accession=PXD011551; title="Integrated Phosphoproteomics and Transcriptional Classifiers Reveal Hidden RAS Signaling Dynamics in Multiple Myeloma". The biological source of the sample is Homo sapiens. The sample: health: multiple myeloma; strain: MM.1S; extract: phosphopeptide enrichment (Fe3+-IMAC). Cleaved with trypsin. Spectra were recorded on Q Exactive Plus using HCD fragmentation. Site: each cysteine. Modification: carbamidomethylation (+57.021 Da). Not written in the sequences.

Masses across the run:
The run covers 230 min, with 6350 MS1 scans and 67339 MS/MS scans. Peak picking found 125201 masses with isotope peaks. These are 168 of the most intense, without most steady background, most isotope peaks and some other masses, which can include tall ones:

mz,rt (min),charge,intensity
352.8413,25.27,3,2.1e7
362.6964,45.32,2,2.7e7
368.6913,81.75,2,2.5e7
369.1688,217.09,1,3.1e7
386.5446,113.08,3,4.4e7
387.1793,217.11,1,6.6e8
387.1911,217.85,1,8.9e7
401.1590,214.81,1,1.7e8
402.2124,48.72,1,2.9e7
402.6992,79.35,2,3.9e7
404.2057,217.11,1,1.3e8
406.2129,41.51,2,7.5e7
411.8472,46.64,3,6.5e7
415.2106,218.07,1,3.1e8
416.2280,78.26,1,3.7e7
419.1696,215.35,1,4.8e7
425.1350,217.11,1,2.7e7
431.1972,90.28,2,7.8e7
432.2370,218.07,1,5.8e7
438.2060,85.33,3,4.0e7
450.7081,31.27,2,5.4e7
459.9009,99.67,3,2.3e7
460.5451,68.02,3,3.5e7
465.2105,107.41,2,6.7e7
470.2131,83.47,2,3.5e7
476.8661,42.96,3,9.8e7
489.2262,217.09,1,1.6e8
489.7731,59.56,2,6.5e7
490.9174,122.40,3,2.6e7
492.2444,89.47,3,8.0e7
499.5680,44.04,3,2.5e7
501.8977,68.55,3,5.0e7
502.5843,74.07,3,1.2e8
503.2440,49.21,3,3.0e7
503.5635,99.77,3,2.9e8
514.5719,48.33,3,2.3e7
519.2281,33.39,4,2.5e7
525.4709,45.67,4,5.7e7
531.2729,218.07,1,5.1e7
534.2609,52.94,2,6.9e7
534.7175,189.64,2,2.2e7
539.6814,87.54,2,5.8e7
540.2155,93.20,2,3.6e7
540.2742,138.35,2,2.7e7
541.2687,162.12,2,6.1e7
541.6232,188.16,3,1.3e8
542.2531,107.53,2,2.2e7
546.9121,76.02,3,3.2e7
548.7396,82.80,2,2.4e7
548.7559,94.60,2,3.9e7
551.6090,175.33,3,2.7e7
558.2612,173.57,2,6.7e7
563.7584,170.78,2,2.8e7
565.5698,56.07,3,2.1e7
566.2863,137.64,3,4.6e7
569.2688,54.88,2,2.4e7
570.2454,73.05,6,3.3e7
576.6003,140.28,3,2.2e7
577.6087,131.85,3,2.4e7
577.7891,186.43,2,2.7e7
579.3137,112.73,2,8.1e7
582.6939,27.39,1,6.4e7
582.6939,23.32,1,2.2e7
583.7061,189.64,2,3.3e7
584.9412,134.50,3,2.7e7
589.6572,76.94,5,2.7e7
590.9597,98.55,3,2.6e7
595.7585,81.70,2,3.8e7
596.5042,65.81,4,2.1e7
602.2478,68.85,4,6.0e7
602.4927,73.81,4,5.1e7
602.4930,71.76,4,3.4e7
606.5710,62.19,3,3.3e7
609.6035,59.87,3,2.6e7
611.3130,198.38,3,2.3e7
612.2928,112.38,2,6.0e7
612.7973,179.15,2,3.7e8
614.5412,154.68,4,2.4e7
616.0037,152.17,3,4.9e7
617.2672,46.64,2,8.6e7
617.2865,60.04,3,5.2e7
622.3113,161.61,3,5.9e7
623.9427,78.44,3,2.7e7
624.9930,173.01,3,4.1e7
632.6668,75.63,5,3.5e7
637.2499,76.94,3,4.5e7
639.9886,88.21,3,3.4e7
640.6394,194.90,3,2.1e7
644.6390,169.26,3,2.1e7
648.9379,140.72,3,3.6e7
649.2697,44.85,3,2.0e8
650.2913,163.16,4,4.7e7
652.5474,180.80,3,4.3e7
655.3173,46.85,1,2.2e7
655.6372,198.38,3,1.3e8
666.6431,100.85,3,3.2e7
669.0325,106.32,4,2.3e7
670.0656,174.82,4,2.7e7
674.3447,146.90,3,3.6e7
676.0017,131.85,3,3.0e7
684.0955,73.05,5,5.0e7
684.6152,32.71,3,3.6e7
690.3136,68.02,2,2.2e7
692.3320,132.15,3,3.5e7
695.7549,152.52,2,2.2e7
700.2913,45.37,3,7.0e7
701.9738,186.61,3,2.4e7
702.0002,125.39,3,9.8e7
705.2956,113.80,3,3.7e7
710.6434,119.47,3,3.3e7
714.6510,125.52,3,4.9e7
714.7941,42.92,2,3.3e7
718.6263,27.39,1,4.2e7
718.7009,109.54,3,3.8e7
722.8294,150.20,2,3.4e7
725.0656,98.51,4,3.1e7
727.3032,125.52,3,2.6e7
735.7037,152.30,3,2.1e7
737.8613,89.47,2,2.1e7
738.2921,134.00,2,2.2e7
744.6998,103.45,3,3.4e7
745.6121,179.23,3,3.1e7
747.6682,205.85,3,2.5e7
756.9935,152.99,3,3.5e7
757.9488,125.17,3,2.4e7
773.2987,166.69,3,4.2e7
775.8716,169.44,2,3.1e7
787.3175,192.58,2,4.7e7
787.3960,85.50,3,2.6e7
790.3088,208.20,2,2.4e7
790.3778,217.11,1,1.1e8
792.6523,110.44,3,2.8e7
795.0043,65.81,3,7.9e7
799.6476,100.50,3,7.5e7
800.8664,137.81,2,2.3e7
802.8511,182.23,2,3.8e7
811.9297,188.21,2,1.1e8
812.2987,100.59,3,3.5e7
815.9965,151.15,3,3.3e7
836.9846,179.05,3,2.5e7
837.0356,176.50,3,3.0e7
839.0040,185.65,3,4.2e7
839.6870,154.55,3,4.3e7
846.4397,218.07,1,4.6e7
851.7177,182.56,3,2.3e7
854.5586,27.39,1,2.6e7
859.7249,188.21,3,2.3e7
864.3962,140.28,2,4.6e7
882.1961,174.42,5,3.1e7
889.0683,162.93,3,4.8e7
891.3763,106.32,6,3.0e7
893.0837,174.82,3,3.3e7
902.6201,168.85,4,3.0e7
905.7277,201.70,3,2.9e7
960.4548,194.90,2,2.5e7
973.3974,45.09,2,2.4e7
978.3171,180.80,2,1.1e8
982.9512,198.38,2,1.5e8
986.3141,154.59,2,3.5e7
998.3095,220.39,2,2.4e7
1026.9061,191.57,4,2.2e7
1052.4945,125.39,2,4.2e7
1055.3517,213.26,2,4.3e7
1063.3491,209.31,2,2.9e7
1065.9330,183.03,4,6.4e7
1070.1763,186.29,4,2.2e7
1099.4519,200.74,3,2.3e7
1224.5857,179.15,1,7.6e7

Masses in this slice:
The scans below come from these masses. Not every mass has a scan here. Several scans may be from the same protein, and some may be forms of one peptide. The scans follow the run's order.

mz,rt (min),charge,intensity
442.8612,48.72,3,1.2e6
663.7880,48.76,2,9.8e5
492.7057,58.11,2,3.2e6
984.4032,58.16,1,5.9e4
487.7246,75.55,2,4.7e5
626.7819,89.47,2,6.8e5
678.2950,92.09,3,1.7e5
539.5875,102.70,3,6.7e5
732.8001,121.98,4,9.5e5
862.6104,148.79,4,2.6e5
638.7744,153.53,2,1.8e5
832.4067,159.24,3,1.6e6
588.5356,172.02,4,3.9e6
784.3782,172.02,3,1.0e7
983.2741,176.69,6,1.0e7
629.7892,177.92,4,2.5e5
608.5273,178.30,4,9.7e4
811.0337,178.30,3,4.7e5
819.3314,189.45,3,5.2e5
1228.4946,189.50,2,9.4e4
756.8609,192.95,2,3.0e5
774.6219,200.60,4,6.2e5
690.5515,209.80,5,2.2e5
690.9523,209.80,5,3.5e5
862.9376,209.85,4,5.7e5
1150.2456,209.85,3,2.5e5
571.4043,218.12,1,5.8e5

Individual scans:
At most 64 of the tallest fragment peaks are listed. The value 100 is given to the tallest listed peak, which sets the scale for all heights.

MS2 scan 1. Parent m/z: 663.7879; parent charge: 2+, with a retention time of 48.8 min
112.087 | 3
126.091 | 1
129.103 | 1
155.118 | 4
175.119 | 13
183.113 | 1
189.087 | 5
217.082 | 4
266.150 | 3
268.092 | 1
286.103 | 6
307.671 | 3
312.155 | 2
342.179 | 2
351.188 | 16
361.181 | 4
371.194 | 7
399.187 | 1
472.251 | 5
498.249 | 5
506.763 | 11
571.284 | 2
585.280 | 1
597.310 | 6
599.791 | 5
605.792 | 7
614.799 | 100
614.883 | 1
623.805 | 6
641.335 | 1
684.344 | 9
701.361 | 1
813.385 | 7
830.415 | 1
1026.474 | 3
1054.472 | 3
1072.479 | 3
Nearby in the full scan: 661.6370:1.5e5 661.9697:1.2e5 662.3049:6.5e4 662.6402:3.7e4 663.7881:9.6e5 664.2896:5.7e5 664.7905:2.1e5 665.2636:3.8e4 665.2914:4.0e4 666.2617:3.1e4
Plausible peptides: {"SES(+79.97)LESPRGER": "very high"}
Marked peaks: 112.087 R-NH3 immonium, 175.119 y1+, 189.087 a2+, 217.082 b2+, 286.103 b3-H3PO4+, 307.671 y5++, 342.179 y6-H2O++, 351.188 y6++, 361.181 y3+, 399.187 b4-H3PO4+, 472.251 y8++, 506.763 y9-H3PO4++, 571.284 y10-H3PO4++, 597.310 y5-NH3+, 614.799 precursor-H3PO4++, 684.344 y6-NH3+, 701.361 y6+, 813.385 y7-NH3+, 830.415 y7+, 1054.472 b10-H3PO4+

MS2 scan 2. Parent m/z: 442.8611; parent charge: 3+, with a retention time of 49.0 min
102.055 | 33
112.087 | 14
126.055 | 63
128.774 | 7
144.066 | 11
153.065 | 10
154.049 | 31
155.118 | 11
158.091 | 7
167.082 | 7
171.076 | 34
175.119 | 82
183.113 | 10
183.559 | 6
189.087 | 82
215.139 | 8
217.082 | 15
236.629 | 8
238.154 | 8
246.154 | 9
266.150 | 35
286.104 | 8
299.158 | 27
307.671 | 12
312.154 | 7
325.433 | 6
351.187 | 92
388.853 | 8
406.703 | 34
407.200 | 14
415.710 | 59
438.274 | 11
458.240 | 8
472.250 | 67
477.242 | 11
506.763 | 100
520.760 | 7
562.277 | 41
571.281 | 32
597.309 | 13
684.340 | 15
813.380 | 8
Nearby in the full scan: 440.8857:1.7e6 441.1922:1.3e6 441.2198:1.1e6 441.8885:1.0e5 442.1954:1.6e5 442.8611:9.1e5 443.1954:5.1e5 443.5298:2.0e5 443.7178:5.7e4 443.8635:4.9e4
The same neutral mass as scan 1, at another charge and at about the same time. The peaks in common include scan 1's b2+, y1+, y5++, y6++ and y8++.
Plausible peptides: {"SES(+79.97)LESPRGER": "very high"}
Marked peaks: 102.055 E immonium, 112.087 R-NH3 immonium, 158.091 y1-NH3+, 175.119 y1+, 189.087 a2+, 217.082 b2+, 286.104 b3-H3PO4+, 299.158 y5-NH3++, 307.671 y5++, 351.187 y6++, 406.703 y7-H2O++, 407.200 y7-NH3++, 415.710 y7++, 472.250 y8++, 506.763 y9-H3PO4++, 571.281 y10-H3PO4++, 597.309 y5-NH3+, 684.340 y6-NH3+, 813.380 y7-NH3+

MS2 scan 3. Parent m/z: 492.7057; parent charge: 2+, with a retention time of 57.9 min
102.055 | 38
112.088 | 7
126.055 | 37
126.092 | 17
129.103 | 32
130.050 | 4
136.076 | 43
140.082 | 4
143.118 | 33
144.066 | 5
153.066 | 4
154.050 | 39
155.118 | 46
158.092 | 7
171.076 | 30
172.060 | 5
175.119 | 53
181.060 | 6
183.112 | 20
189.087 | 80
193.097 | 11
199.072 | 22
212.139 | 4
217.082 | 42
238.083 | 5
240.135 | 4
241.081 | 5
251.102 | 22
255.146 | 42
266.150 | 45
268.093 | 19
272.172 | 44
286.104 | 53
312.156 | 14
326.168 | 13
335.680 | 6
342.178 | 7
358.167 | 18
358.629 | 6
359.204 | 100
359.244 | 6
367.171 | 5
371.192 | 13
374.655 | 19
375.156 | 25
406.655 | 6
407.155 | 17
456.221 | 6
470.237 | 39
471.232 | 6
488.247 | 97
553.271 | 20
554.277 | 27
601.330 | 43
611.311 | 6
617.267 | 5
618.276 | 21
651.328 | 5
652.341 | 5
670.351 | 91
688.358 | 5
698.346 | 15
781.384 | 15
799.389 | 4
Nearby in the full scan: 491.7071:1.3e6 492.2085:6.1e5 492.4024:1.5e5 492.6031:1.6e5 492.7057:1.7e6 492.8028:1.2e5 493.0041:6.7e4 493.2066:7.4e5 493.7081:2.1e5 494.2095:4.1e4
Compared with scan 1, this peptide measures about 342.16 Da lighter. Shared peaks include scan 1's b2+ and y1+. Moved by the same mass: scan 1's y6+ to 359.204 (y3+ here), y7+ to 488.247 (y4+ here).
Plausible peptides: {"SES(+79.97)LESPR": "high"}
Marked peaks: 102.055 E immonium, 112.088 R-NH3 immonium, 158.092 y1-NH3+, 175.119 y1+, 189.087 a2+, 199.072 b2-H2O+, 217.082 b2+, 255.146 y2-NH3+, 272.172 y2+, 286.104 b3-H3PO4+, 335.680 y6-H3PO4++, 342.178 y3-NH3+, 359.204 y3+, 470.237 y4-H2O+, 488.247 y4+, 601.330 y5+, 670.351 y6-H3PO4+, 799.389 y7-H3PO4+

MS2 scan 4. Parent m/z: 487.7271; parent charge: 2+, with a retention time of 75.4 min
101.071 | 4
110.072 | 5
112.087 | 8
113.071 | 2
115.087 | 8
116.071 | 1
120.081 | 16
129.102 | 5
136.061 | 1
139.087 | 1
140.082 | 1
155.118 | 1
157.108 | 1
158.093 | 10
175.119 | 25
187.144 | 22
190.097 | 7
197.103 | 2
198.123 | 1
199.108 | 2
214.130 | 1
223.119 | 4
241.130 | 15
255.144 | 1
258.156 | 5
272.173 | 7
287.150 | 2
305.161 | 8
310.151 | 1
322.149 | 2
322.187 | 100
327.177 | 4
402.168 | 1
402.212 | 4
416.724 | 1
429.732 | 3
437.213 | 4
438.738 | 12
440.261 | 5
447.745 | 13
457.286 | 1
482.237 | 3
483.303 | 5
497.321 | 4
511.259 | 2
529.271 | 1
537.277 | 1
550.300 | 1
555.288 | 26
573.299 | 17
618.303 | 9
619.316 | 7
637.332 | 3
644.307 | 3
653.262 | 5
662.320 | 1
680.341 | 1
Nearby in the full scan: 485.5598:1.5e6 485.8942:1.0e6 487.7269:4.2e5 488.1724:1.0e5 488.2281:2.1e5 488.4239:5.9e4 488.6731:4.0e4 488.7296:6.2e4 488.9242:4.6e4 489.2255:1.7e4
Plausible peptides: {"TRS(+79.97)LDFR": "very high"}
Marked peaks: 112.087 R-NH3 immonium, 120.081 F immonium, 157.108 y1-H2O+, 158.093 y1-NH3+, 175.119 y1+, 241.130 b2-NH3+, 258.156 b2+, 305.161 y2-NH3+, 322.187 y2+, 327.177 b3-H3PO4+, 437.213 y3+, 438.738 precursor-H3PO4++, 440.261 b4-H3PO4+, 550.300 y4+, 555.288 b5-H3PO4+, 619.316 y5-H3PO4+, 653.262 b5+

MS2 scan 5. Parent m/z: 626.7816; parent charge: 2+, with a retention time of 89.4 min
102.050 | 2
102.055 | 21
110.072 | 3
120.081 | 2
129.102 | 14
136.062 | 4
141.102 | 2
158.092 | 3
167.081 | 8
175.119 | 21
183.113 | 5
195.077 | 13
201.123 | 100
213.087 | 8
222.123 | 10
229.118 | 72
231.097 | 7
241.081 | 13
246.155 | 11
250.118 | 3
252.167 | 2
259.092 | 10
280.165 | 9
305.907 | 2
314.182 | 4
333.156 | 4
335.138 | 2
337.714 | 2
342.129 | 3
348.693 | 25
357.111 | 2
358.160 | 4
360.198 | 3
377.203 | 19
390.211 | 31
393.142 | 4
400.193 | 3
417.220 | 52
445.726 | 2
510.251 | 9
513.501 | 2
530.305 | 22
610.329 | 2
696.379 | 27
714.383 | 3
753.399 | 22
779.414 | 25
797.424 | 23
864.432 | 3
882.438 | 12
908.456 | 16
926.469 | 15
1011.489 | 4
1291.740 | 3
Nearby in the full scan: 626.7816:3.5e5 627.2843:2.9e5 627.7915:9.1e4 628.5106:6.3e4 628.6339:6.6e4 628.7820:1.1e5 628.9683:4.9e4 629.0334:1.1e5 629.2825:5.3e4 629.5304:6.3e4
Plausible peptides: {"VEETS(+79.97)PLGNAR": "high", "VEET(+79.97)SPLGNAR": "very low"}
Positional isomers that this scan does not fully resolve.
Marked peaks for the first candidate: 102.055 E immonium, 158.092 y1-NH3+, 175.119 y1+, 201.123 a2+, 213.087 int. ET-H2O, 229.118 b2+, 231.097 int. ET, 241.081 int. EE-H2O, 246.155 y2+, 259.092 int. EE, 314.182 y6++, 348.693 y7-H3PO4++, 358.160 b3+, 360.198 y3+, 400.193 y4-NH3+, 417.220 y4+, 530.305 y5+, 610.329 y6-NH3+, 696.379 y7-H3PO4+, 797.424 y8-H3PO4+, 926.469 y9-H3PO4+

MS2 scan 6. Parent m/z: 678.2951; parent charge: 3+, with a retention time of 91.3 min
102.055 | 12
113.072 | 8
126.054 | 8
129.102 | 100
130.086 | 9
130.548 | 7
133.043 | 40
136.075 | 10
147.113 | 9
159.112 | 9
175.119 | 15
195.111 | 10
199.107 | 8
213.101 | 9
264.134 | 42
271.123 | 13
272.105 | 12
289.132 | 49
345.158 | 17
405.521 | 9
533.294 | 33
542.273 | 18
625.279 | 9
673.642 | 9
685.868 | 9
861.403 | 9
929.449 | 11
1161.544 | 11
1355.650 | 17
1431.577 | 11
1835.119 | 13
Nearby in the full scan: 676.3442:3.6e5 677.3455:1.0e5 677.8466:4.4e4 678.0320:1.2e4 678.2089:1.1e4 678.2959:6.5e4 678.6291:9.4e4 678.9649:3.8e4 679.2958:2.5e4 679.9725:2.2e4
Plausible peptides: unknown

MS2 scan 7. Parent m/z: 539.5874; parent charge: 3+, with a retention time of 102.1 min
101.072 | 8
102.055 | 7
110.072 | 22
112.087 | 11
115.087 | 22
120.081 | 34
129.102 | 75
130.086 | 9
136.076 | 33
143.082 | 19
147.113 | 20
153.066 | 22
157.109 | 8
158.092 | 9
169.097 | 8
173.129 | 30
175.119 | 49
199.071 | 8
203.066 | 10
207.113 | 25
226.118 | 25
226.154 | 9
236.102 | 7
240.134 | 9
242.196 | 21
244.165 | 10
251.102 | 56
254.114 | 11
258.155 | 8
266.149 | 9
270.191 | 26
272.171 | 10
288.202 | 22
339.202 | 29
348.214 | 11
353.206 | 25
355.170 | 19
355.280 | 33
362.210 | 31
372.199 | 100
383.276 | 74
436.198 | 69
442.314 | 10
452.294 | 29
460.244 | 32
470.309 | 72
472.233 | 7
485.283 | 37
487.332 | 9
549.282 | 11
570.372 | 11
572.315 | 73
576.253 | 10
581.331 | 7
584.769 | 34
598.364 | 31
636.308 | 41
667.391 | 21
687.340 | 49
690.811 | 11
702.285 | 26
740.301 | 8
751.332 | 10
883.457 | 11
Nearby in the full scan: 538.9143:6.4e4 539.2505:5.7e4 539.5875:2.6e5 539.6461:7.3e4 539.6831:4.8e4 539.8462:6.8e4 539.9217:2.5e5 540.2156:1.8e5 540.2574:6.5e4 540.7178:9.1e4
Plausible peptides: {"RILSQS(+79.97)TDSLNM(+15.99)R": "low", "RILSQST(+79.97)DSLNM(+15.99)R": "very low"}
Positional isomers that this scan does not fully resolve.
Marked peaks for the first candidate: 101.072 Q immonium, 112.087 R-NH3 immonium, 153.066 y2-NH3++, 157.109 y1-H2O+, 158.092 y1-NH3+, 175.119 y1+, 242.196 a2+, 258.155 y2-CH4SO+, 270.191 b2+, 355.280 a3+, 372.199 y3-CH4SO+, 383.276 b3+, 436.198 y3+, 442.314 a4+, 452.294 b4-H2O+, 470.309 b4+, 485.283 y4-CH4SO+, 549.282 y4+, 570.372 a5+, 572.315 y5-CH4SO+, 581.331 b5-NH3+, 598.364 b5+, 636.308 y5+, 667.391 b6-H3PO4+, 687.340 y6-CH4SO+, 751.332 y6+, 883.457 b8-H3PO4+

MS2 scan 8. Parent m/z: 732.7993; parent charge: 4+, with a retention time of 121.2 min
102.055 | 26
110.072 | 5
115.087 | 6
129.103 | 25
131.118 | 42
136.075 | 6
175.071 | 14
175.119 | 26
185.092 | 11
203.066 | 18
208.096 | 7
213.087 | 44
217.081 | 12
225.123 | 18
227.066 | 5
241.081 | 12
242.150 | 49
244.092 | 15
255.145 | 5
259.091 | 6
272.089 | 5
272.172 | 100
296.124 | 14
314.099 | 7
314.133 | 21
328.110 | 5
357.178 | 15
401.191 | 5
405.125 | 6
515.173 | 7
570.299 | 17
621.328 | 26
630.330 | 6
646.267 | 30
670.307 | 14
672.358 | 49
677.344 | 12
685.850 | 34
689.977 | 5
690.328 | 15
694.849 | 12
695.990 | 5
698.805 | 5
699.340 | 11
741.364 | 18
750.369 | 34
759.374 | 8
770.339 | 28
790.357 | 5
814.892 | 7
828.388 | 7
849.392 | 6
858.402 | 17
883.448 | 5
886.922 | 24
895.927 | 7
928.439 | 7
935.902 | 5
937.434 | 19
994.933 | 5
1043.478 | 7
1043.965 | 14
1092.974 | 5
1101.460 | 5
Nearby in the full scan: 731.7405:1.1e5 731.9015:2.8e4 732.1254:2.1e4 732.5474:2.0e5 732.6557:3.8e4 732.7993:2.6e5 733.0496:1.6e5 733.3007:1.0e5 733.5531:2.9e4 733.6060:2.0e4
Plausible peptides: {"LQDSSDPDTGS(+79.97)EEEGSSRLSPPHS(+79.97)PR selected as M+1": "low", "LQDSSDPDT(+79.97)GSEEEGSSRLSPPHS(+79.97)PR selected as M+1": "very low", "LQDSS(+79.97)DPDTGSEEEGSSRLSPPHS(+79.97)PR selected as M+1": "very low", "LQDS(+79.97)SDPDTGSEEEGSSRLSPPHS(+79.97)PR selected as M+1": "very low"}
Positional isomers that this scan does not fully resolve.
Marked peaks for the first candidate: 102.055 E immonium, 110.072 H immonium, 175.119 y1+, 225.123 b2-NH3+, 242.150 b2+, 255.145 y2-NH3+, 272.172 y2+, 296.124 int. PDT-H2O, 314.133 int. PDT, 357.178 b3+, 405.125 int. DSSD, 630.330 y12-H3PO4++, 646.267 b6+, 672.358 y6-H3PO4+, 694.849 y13-H3PO4++, 759.374 y14-H3PO4++, 770.339 y6+, 935.902 y17-H3PO4++

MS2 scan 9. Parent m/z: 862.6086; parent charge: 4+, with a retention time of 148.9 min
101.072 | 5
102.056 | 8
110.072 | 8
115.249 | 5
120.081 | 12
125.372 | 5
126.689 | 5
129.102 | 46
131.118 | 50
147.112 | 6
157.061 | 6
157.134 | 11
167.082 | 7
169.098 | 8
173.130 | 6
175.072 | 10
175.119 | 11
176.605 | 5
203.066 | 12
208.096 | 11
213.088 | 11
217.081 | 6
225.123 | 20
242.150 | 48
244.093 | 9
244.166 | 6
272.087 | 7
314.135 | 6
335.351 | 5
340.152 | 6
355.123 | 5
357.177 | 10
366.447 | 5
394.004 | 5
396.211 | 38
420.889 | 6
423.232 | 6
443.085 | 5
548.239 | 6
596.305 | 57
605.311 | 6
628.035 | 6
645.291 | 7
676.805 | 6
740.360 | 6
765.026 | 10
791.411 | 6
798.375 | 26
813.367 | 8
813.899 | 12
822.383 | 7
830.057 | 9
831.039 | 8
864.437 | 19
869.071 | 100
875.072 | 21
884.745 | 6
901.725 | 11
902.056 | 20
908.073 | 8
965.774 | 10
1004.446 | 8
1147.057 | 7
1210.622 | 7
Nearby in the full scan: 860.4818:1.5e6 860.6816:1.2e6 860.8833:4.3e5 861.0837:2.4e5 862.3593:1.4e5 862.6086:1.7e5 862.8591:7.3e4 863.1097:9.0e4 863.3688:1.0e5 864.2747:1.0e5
Plausible peptides: {"LQDSSDPDTGSEEEGSSRLS(+79.97)PPHS(+79.97)PRDFTR selected as M+1": "very low", "LQDSS(+79.97)DPDTGSEEEGSSRLSPPHS(+79.97)PRDFTR selected as M+1": "very low", "LQDS(+79.97)SDPDTGSEEEGSSRLSPPHS(+79.97)PRDFTR selected as M+1": "very low", "LQDSSDPDTGS(+79.97)EEEGSSRLSPPHS(+79.97)PRDFTR selected as M+1": "very low"}
Positional isomers that this scan does not fully resolve.
Marked peaks for the first candidate: 101.072 Q immonium, 102.056 E immonium, 110.072 H immonium, 120.081 F immonium, 175.119 y1+, 225.123 b2-NH3+, 242.150 b2+, 314.135 int. PDT, 340.152 b3-NH3+, 357.177 b3+, 396.211 y6++, 423.232 y3+, 548.239 y8++, 596.305 y10-H3PO4++, 645.291 y10++, 791.411 y6+

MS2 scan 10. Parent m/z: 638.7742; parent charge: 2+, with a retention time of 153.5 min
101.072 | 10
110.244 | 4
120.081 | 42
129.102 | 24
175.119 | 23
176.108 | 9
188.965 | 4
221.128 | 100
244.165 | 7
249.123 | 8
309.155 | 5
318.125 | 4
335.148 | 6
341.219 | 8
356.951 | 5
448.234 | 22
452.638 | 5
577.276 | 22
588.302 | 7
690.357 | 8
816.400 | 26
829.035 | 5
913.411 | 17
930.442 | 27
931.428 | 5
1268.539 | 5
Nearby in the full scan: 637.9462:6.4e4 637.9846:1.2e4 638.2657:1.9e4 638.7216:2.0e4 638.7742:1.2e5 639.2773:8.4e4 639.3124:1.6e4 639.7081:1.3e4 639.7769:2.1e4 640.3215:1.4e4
Plausible peptides: {"TFNGS(+79.97)IELCR": "very high"}
Marked peaks: 120.081 F immonium, 175.119 y1+, 221.128 a2+, 249.123 b2+, 318.125 y2-NH3+, 335.148 y2+, 448.234 y3+, 577.276 y4+, 690.357 y5+, 816.400 y7-H3PO4+, 930.442 y8-H3PO4+

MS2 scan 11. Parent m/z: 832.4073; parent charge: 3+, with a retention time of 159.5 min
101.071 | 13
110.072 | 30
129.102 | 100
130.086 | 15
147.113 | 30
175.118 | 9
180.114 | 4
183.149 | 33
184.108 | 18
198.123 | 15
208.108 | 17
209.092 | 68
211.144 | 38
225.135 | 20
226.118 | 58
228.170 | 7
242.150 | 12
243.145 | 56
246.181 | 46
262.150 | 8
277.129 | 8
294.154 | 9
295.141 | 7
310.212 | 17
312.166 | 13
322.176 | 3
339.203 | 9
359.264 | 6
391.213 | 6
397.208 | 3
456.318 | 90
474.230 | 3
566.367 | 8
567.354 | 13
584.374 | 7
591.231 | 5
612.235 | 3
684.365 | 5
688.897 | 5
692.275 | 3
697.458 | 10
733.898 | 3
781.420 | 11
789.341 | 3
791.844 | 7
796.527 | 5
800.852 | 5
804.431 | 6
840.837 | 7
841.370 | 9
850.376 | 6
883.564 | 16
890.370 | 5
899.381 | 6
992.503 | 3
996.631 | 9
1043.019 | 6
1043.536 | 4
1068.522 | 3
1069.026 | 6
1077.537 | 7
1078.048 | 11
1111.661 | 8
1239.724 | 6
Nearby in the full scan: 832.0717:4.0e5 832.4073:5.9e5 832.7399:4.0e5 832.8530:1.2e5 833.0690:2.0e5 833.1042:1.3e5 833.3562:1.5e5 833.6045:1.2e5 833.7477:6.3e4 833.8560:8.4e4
Plausible peptides: not identified

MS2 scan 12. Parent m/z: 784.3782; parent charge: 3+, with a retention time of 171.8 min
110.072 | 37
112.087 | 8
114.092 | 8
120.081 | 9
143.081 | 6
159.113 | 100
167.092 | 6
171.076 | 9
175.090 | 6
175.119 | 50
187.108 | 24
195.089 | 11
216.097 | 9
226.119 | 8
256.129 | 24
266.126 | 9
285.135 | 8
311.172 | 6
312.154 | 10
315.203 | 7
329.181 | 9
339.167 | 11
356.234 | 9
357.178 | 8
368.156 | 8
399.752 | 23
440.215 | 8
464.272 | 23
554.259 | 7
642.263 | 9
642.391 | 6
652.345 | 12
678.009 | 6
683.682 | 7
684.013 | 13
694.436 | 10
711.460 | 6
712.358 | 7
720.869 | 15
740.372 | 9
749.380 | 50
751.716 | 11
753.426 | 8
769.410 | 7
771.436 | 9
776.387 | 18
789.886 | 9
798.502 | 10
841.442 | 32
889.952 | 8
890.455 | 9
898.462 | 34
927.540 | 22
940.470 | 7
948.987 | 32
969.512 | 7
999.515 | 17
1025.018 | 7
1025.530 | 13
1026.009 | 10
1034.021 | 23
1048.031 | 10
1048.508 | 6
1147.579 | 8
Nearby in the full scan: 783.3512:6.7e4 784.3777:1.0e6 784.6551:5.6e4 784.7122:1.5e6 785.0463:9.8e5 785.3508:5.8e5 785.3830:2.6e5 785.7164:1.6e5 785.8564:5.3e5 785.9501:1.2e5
Plausible peptides: {"SVS(+79.97)TTNIAGHFNDESPLGLRR": "very high"}
Marked peaks: 110.072 H immonium, 112.087 R-NH3 immonium, 120.081 F immonium, 159.113 a2+, 167.092 int. GH-CO, 175.119 y1+, 187.108 b2+, 195.089 int. GH, 216.097 int. TN, 256.129 b3-H3PO4+, 266.126 int. AGH, 285.135 int. HF, 311.172 int. TNI-H2O, 329.181 int. TNI, 356.234 y6++, 357.178 b4-H3PO4+, 399.752 y7++, 464.272 y8++, 652.345 y11++, 694.436 y6-NH3+, 711.460 y6+, 712.358 y12-NH3++, 720.869 y12++, 740.372 y13-H2O++, 749.380 y13++, 751.716 precursor-H3PO4+++, 776.387 y14-NH3++, 798.502 y7+, 841.442 y15++, 889.952 y16-NH3++, 890.455 y16-NH3++ isotope, 898.462 y16++, 927.540 y8+, 940.470 y17-NH3++, 948.987 y17++, 999.515 y18++, 1025.530 y9-NH3+, 1034.021 y19-H3PO4++

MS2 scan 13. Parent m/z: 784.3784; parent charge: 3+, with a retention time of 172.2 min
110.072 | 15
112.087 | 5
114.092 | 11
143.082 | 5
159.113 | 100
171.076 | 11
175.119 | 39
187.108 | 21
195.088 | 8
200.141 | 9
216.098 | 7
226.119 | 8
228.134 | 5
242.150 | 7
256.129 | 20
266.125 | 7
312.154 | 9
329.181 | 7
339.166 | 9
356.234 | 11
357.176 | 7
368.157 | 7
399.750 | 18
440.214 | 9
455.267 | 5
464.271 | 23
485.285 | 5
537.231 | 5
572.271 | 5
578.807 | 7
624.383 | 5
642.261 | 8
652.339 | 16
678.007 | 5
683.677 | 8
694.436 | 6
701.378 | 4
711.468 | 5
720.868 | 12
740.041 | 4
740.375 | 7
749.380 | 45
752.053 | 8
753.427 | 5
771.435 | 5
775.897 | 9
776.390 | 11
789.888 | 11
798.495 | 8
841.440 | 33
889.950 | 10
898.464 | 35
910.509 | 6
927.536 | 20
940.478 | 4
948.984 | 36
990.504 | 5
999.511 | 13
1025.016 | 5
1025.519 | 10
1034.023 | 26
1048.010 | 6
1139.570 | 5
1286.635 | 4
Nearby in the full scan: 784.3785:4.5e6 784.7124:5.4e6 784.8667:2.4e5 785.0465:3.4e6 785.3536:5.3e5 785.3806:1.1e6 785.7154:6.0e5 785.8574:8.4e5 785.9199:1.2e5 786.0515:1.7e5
Same precursor as scan 12 and at about the same time. Shared peaks include that scan's y8++, y11++, y12++, y13++, y15++, y16++, y17++ and y18++.
Plausible peptides: {"SVS(+79.97)TTNIAGHFNDESPLGLRR": "high", "SVST(+79.97)TNIAGHFNDESPLGLRR": "very low"}
Positional isomers that this scan does not fully resolve.
Marked peaks for the first candidate: 110.072 H immonium, 112.087 R-NH3 immonium, 159.113 a2+, 175.119 y1+, 187.108 b2+, 195.088 int. GH, 200.141 int. NI-CO, 216.098 int. TN, 228.134 int. NI, 242.150 int. IAG, 256.129 b3-H3PO4+, 266.125 int. AGH, 329.181 int. TNI, 356.234 y6++, 357.176 b4-H3PO4+, 399.750 y7++, 455.267 y8-H2O++, 464.271 y8++, 572.271 b6-H3PO4+, 578.807 y10++, 652.339 y11++, 694.436 y6-NH3+, 711.468 y6+, 720.868 y12++, 740.375 y13-H2O++, 749.380 y13++, 775.897 y14-H2O++, 776.390 y14-NH3++, 798.495 y7+, 841.440 y15++, 889.950 y16-NH3++, 898.464 y16++, 910.509 y8-NH3+, 927.536 y8+, 940.478 y17-NH3++, 948.984 y17++, 990.504 y18-H2O++, 999.511 y18++, 1034.023 y19-H3PO4++, 1139.570 y10-NH3+

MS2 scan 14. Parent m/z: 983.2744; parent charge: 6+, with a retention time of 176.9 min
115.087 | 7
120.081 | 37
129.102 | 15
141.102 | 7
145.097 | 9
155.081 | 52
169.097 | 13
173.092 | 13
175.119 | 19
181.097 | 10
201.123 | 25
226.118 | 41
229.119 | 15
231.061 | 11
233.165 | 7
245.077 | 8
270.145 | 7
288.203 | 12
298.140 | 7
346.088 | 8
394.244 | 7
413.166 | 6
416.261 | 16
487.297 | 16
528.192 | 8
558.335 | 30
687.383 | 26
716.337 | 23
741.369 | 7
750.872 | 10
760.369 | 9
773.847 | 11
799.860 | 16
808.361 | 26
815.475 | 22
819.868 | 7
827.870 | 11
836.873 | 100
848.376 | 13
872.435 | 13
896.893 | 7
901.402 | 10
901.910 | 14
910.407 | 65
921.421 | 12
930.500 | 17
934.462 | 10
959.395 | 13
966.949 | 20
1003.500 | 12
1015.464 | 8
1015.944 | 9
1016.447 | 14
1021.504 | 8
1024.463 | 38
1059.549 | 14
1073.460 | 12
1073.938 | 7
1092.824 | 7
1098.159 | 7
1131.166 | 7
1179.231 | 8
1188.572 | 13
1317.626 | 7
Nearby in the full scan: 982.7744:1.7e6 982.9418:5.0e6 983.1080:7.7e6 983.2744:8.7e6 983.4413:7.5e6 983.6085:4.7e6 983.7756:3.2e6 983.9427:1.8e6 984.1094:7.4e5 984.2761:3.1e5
Plausible peptides: no peptide assigned

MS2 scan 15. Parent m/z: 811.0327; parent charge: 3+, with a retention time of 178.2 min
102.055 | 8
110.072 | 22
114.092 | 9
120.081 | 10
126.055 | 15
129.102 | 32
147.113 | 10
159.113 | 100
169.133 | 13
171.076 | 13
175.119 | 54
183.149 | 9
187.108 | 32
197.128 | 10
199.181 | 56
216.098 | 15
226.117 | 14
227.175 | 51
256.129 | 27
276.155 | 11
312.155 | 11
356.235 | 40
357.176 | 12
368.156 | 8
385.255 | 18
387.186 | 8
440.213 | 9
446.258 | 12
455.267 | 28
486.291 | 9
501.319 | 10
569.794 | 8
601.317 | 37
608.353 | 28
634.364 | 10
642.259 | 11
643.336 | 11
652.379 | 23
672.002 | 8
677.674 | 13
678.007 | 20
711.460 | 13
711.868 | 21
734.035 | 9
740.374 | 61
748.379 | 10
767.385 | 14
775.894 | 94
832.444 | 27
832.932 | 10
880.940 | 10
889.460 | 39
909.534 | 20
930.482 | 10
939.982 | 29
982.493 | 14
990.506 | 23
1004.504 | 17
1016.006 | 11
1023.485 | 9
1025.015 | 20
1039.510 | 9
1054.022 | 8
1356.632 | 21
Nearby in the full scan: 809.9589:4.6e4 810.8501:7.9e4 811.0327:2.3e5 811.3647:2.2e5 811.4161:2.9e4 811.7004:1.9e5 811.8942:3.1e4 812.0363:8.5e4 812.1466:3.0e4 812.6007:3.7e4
Against scan 13, this peptide measures about 79.96 Da heavier. Recurring here: that scan's b2+, y1+, y6+ and y6++.
Plausible peptides: {"SVS(+79.97)TTNIAGHFNDES(+79.97)PLGLRR": "high"}
Marked peaks: 102.055 E immonium, 110.072 H immonium, 120.081 F immonium, 159.113 a2+, 175.119 y1+, 187.108 b2+, 216.098 int. TN, 256.129 b3-H3PO4+, 356.235 y6++, 357.176 b4-H3PO4+, 455.267 y8-H3PO4++, 501.319 y4+, 643.336 y11-H3PO4++, 711.460 y6+, 711.868 y12-H3PO4++, 740.374 y13-H3PO4++, 775.894 y14-H3PO4++, 832.444 y15-H3PO4++, 889.460 y16-H3PO4++, 909.534 y8-H3PO4+, 939.982 y17-H3PO4++, 990.506 y18-H3PO4++

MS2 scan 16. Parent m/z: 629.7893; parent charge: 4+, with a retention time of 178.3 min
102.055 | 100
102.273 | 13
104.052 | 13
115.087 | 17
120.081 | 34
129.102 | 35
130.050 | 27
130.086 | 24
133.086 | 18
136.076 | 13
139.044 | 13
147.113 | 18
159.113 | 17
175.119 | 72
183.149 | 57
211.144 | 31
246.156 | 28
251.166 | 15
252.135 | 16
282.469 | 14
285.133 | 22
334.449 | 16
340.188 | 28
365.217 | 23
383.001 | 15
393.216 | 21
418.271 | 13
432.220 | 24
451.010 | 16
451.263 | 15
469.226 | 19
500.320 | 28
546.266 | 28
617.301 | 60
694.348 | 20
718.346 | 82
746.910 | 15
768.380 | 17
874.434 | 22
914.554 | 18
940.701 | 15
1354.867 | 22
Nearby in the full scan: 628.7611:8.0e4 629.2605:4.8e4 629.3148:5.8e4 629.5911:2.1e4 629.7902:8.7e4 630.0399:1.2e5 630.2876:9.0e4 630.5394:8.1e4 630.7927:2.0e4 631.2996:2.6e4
Plausible peptides: {"EPALPLEPDSGGNTS(+79.97)PGVTANGEAR": "low", "EPALPLEPDS(+79.97)GGNTSPGVTANGEAR": "very low", "EPALPLEPDSGGNT(+79.97)SPGVTANGEAR": "very low"}
Positional isomers that this scan does not fully resolve.
Marked peaks for the first candidate: 102.055 a1+, 175.119 y1+, 246.156 y2+, 340.188 int. PLE, 393.216 b4-H2O+, 432.220 y4+, 546.266 y5+, 617.301 y6+, 718.346 y7+, 874.434 y9+

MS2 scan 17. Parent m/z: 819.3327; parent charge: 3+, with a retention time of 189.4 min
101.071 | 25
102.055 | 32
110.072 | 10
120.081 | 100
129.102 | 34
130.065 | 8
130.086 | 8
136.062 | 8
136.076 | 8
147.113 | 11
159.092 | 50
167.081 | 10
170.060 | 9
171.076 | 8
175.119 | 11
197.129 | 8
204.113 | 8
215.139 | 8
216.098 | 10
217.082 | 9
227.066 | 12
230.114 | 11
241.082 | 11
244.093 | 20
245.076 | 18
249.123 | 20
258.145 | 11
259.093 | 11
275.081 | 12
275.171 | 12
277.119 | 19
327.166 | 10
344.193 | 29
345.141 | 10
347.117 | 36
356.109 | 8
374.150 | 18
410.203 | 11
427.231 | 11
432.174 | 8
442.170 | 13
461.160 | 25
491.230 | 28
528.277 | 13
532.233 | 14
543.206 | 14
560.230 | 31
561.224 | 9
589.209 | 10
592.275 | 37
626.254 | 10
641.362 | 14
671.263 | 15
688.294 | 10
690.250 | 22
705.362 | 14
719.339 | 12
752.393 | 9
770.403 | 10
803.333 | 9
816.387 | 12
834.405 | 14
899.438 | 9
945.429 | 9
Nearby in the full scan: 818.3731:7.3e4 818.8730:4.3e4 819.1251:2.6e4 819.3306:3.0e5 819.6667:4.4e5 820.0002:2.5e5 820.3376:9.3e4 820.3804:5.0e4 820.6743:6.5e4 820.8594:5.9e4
Plausible peptides: {"WCNVQSTQDEFEELTM(+15.99)S(+79.97)QK": "very high"}
Marked peaks: 101.071 Q immonium, 102.055 E immonium, 120.081 F immonium, 129.102 y1-H2O+, 130.086 y1-NH3+, 147.113 y1+, 159.092 W immonium, 197.129 int. LT-H2O, 215.139 int. LT, 216.098 int. QS, 217.082 int. DE-CO, 227.066 int. DE-H2O, 230.114 int. TQ, 241.082 int. EE-H2O, 244.093 int. QD, 245.076 int. DE, 249.123 int. EF-CO, 258.145 y2-NH3+, 259.093 int. EE, 275.081 int. CN, 275.171 y2+, 277.119 int. EF, 344.193 y3-H3PO4+, 345.141 int. TQD, 347.117 b2+, 374.150 int. CNV, 432.174 int. STQD, 442.170 y3+, 461.160 b3+, 491.230 y4-H3PO4+, 532.233 a4+, 543.206 b4-NH3+, 560.230 b4+, 589.209 y4+, 592.275 y5-H3PO4+, 626.254 y5-CH4SO+, 671.263 b5-NH3+, 688.294 b5+, 690.250 y5+, 705.362 y6-H3PO4+, 803.333 y6+, 834.405 y7-H3PO4+

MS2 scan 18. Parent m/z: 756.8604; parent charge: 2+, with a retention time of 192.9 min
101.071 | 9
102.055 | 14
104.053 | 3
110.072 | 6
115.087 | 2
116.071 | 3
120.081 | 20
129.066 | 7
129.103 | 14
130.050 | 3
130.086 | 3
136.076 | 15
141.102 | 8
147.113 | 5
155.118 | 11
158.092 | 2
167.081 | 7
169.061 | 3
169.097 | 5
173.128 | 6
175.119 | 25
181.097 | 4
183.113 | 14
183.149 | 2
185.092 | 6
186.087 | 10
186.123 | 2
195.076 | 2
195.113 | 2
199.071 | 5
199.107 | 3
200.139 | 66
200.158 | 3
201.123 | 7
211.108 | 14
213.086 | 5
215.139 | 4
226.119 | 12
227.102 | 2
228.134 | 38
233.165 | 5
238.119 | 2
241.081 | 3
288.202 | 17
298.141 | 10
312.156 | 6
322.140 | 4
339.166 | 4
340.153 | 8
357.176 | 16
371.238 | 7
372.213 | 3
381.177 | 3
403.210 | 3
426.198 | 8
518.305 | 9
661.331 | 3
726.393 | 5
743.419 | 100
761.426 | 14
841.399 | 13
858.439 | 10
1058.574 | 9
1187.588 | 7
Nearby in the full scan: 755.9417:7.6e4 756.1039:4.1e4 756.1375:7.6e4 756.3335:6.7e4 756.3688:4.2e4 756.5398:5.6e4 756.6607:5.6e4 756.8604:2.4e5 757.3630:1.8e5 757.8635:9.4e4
Plausible peptides: {"NLESIDPQFT(+79.97)IR": "very high"}
Marked peaks: 101.071 Q immonium, 102.055 E immonium, 120.081 F immonium, 158.092 y1-NH3+, 173.128 int. SI-CO, 175.119 y1+, 183.113 int. SI-H2O, 185.092 int. DP-CO, 200.139 a2+, 201.123 int. SI, 211.108 b2-NH3+, 213.086 int. DP, 226.119 int. PQ, 228.134 b2+, 288.202 y2+, 339.166 b3-H2O+, 340.153 b3-NH3+, 357.176 b3+, 371.238 y3-H3PO4+, 372.213 y6-H3PO4++, 426.198 b4-H2O+, 518.305 y4-H3PO4+, 743.419 y6-H3PO4+, 841.399 y6+, 858.439 y7-H3PO4+

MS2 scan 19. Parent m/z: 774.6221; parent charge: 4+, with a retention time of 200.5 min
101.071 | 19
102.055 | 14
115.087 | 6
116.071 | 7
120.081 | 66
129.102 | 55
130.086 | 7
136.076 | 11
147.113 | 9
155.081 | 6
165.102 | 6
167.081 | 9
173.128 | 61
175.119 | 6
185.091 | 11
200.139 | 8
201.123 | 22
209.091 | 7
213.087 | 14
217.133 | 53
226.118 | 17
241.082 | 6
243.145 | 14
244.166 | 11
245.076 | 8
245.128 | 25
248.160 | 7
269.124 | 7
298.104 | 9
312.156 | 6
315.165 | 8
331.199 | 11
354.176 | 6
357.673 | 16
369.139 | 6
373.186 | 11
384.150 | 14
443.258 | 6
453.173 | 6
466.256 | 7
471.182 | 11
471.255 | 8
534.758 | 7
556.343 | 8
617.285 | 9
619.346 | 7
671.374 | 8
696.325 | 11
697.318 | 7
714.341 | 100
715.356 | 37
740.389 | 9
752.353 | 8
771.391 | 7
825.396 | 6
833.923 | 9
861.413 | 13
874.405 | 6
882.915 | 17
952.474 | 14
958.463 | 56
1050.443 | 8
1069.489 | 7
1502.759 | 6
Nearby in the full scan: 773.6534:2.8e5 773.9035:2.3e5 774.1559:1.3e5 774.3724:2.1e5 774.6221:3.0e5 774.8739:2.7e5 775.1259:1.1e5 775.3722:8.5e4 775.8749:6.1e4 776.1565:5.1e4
Plausible peptides: {"SINKLDS(+79.97)PDPFKLNDPFQPFPGNDSPK selected as M+1": "very high"}
Marked peaks: 101.071 Q immonium, 120.081 F immonium, 129.102 y1-H2O+, 130.086 y1-NH3+, 147.113 y1+, 155.081 int. PG, 167.081 int. SP-H2O, 173.128 a2+, 185.091 int. SP, 201.123 b2+, 213.087 int. PD, 217.133 int. PF-CO, 226.118 int. QP, 243.145 int. NK, 244.166 y2+, 245.128 int. PF, 269.124 int. PGN, 315.165 b3+, 331.199 y3+, 357.673 y7++, 373.186 int. PFQ, 384.150 int. PGND, 443.258 b4+, 471.182 int. PGNDS, 471.255 int. NKLD, 534.758 y10-H2O++, 556.343 b5+, 617.285 y6+, 671.374 b6+, 696.325 y7-H2O+, 697.318 y7-NH3+, 714.341 y7+, 740.389 b7-H3PO4+, 825.396 b14++, 833.923 b15-H3PO4++, 861.413 y8+, 874.405 b15-NH3++, 882.915 b15++, 952.474 b9-H3PO4+, 958.463 y9+, 1050.443 b9+, 1069.489 y10-NH3+

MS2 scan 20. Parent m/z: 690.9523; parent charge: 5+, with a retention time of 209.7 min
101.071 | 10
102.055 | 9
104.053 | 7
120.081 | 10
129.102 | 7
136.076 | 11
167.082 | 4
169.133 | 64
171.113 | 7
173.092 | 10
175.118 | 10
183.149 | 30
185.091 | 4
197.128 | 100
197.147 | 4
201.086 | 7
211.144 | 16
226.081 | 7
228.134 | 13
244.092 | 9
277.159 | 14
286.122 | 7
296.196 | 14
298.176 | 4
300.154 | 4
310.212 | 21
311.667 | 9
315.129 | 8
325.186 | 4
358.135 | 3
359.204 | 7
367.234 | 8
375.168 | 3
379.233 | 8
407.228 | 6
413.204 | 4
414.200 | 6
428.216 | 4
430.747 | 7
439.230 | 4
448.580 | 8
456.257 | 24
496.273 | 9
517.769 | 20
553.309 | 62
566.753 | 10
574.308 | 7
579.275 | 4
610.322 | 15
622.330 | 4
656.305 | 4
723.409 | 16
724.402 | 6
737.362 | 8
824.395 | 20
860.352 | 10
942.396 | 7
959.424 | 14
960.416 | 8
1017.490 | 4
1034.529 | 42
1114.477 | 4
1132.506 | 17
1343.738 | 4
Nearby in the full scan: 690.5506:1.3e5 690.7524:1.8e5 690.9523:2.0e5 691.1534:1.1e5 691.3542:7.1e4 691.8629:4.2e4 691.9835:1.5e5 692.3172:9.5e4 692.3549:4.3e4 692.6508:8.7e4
Plausible peptides: {"ATMAQNENVVVQPVVAENIPVIPLSDS(+79.97)PPPSR selected as M+2": "high"}
Marked peaks: 101.071 Q immonium, 102.055 E immonium, 104.053 M immonium, 167.082 int. PS-H2O, 169.133 int. PV-CO, 171.113 int. VA, 173.092 b2+, 175.118 y1+, 183.149 int. IP-CO, 185.091 int. PS, 197.128 int. PV, 201.086 int. AE, 211.144 int. IP, 226.081 int. NE-H2O, 228.134 int. VQ, 244.092 int. NE, 277.159 y5++, 286.122 b3-H2O+, 296.196 int. PVV, 298.176 int. PLS, 300.154 int. VAE, 310.212 int. IPV, 311.667 y6-H3PO4++, 315.129 int. AEN, 325.186 int. VQP, 358.135 int. NEN, 359.204 y3+, 367.234 int. PVVA, 375.168 b4+, 413.204 int. PLSD, 414.200 int. VAEN, 428.216 int. AENI, 439.230 y4-NH3+, 456.257 y4+, 496.273 int. PVVAE, 517.769 y10-H3PO4++, 553.309 y5+, 566.753 y10++, 574.308 y11-H3PO4++, 610.322 int. PVVAEN, 622.330 y6-H3PO4+, 737.362 y7-H3PO4+, 824.395 y8-H3PO4+, 860.352 b8+, 942.396 b9-NH3+, 959.424 b9+, 1034.529 y10-H3PO4+, 1132.506 y10+, 1343.738 y13-H3PO4+

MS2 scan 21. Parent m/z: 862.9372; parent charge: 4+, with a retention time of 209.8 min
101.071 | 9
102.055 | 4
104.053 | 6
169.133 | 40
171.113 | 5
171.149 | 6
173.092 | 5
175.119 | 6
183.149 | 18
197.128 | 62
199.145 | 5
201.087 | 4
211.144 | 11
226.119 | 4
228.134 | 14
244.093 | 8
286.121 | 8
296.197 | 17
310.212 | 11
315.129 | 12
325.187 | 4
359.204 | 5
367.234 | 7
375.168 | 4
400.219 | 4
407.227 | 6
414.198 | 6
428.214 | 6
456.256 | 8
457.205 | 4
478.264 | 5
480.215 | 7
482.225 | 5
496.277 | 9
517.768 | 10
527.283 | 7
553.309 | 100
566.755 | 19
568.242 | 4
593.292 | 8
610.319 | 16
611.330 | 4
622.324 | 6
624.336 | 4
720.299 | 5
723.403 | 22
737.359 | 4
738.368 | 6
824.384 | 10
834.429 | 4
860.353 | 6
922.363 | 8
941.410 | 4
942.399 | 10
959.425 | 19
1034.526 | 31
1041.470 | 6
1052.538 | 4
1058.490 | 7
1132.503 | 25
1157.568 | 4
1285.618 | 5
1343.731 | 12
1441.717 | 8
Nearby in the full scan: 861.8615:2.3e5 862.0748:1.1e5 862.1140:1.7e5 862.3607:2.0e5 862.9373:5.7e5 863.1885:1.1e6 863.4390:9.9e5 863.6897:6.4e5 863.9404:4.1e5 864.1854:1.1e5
Plausible peptides: {"ATMAQNENVVVQPVVAENIPVIPLSDS(+79.97)PPPSR": "very high"}
Marked peaks: 101.071 Q immonium, 102.055 E immonium, 104.053 M immonium, 169.133 int. PV-CO, 171.113 int. VA, 171.149 int. VV-CO, 173.092 b2+, 175.119 y1+, 183.149 int. IP-CO, 197.128 int. PV, 199.145 int. VV, 201.087 int. AE, 211.144 int. IP, 226.119 int. QP, 228.134 int. VQ, 244.093 int. NE, 286.121 b3-H2O+, 296.197 int. PVV, 310.212 int. IPV, 315.129 int. AEN, 325.187 int. VQP, 359.204 y3+, 367.234 int. PVVA, 375.168 b4+, 414.198 int. VAEN, 428.214 int. AENI, 456.256 y4+, 457.205 int. NENV, 496.277 int. PVVAE, 517.768 y10-H3PO4++, 553.309 y5+, 566.755 y10++, 610.319 int. PVVAEN, 622.324 y6-H3PO4+, 720.299 y6+, 737.359 y7-H3PO4+, 824.384 y8-H3PO4+, 860.353 b8+, 922.363 y8+, 941.410 b9-H2O+, 942.399 b9-NH3+, 959.425 b9+, 1034.526 y10-H3PO4+, 1041.470 b10-NH3+, 1058.490 b10+, 1132.503 y10+, 1157.568 b11+, 1285.618 b12+, 1343.731 y13-H3PO4+, 1441.717 y13+

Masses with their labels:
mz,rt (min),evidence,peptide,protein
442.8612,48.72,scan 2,SES(+79.97)LESPRGER,ARHGEF2
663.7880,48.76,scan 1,SES(+79.97)LESPRGER,ARHGEF2
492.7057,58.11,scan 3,SES(+79.97)LESPR,ARHGEF2
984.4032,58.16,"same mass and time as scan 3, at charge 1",SES(+79.97)LESPR,ARHGEF2
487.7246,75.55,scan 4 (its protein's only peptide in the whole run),TRS(+79.97)LDFR,RBSN (rests on one peptide)
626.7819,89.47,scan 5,VEETS(+79.97)PLGNAR (site uncertain),NKTR
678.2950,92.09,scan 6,no label,-
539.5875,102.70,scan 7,RILSQS(+79.97)TDSLNM(+15.99)R (site uncertain),ARHGEF2
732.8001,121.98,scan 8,LQDSSDPDTGS(+79.97)EEEGSSRLSPPHS(+79.97)PR selected as M+1 (site uncertain),ARHGEF2
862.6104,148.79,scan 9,LQDSSDPDTGSEEEGSSRLS(+79.97)PPHS(+79.97)PRDFTR selected as M+1 (only a guess),"ARHGEF2, if the peptide is right"
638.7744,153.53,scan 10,TFNGS(+79.97)IELCR,ARHGEF2
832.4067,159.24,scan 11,no label,-
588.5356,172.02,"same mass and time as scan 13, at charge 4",SVS(+79.97)TTNIAGHFNDESPLGLRR (site uncertain),ARHGEF2
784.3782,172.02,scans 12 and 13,SVS(+79.97)TTNIAGHFNDESPLGLRR,ARHGEF2
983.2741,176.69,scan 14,no label,-
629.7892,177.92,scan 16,EPALPLEPDSGGNTS(+79.97)PGVTANGEAR (site uncertain),ARHGEF2
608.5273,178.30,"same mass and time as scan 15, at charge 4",SVS(+79.97)TTNIAGHFNDES(+79.97)PLGLRR,ARHGEF2
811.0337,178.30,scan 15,SVS(+79.97)TTNIAGHFNDES(+79.97)PLGLRR,ARHGEF2
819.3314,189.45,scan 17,WCNVQSTQDEFEELTM(+15.99)S(+79.97)QK,DCK
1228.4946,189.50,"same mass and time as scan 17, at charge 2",WCNVQSTQDEFEELTM(+15.99)S(+79.97)QK,DCK
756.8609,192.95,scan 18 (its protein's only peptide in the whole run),NLESIDPQFT(+79.97)IR,LRCH1 (rests on one peptide)
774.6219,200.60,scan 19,SINKLDS(+79.97)PDPFKLNDPFQPFPGNDSPK selected as M+1,EPS15
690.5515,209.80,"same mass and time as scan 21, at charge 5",ATMAQNENVVVQPVVAENIPVIPLSDS(+79.97)PPPSR,NKTR
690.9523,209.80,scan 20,ATMAQNENVVVQPVVAENIPVIPLSDS(+79.97)PPPSR selected as M+2,NKTR
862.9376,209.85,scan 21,ATMAQNENVVVQPVVAENIPVIPLSDS(+79.97)PPPSR,NKTR
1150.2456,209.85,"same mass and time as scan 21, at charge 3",ATMAQNENVVVQPVVAENIPVIPLSDS(+79.97)PPPSR,NKTR
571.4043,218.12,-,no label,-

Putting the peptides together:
- Scans 1, 2, 3, 7, 8, 10, 12, 13, 15 and 16: 7 peptides of Rho guanine nucleotide exchange factor 2 (ARHGEF2, Q92974). These scans cover residues 149-181, 643-653, 682-716 and 937-962 of its 986 residues. Scan 9 may belong here too.
- Scans 5, 20 and 21: 2 peptides of NK-tumor recognition protein (NKTR, P30414). These scans cover residues 587-618 and 1142-1152 of its 1462 residues.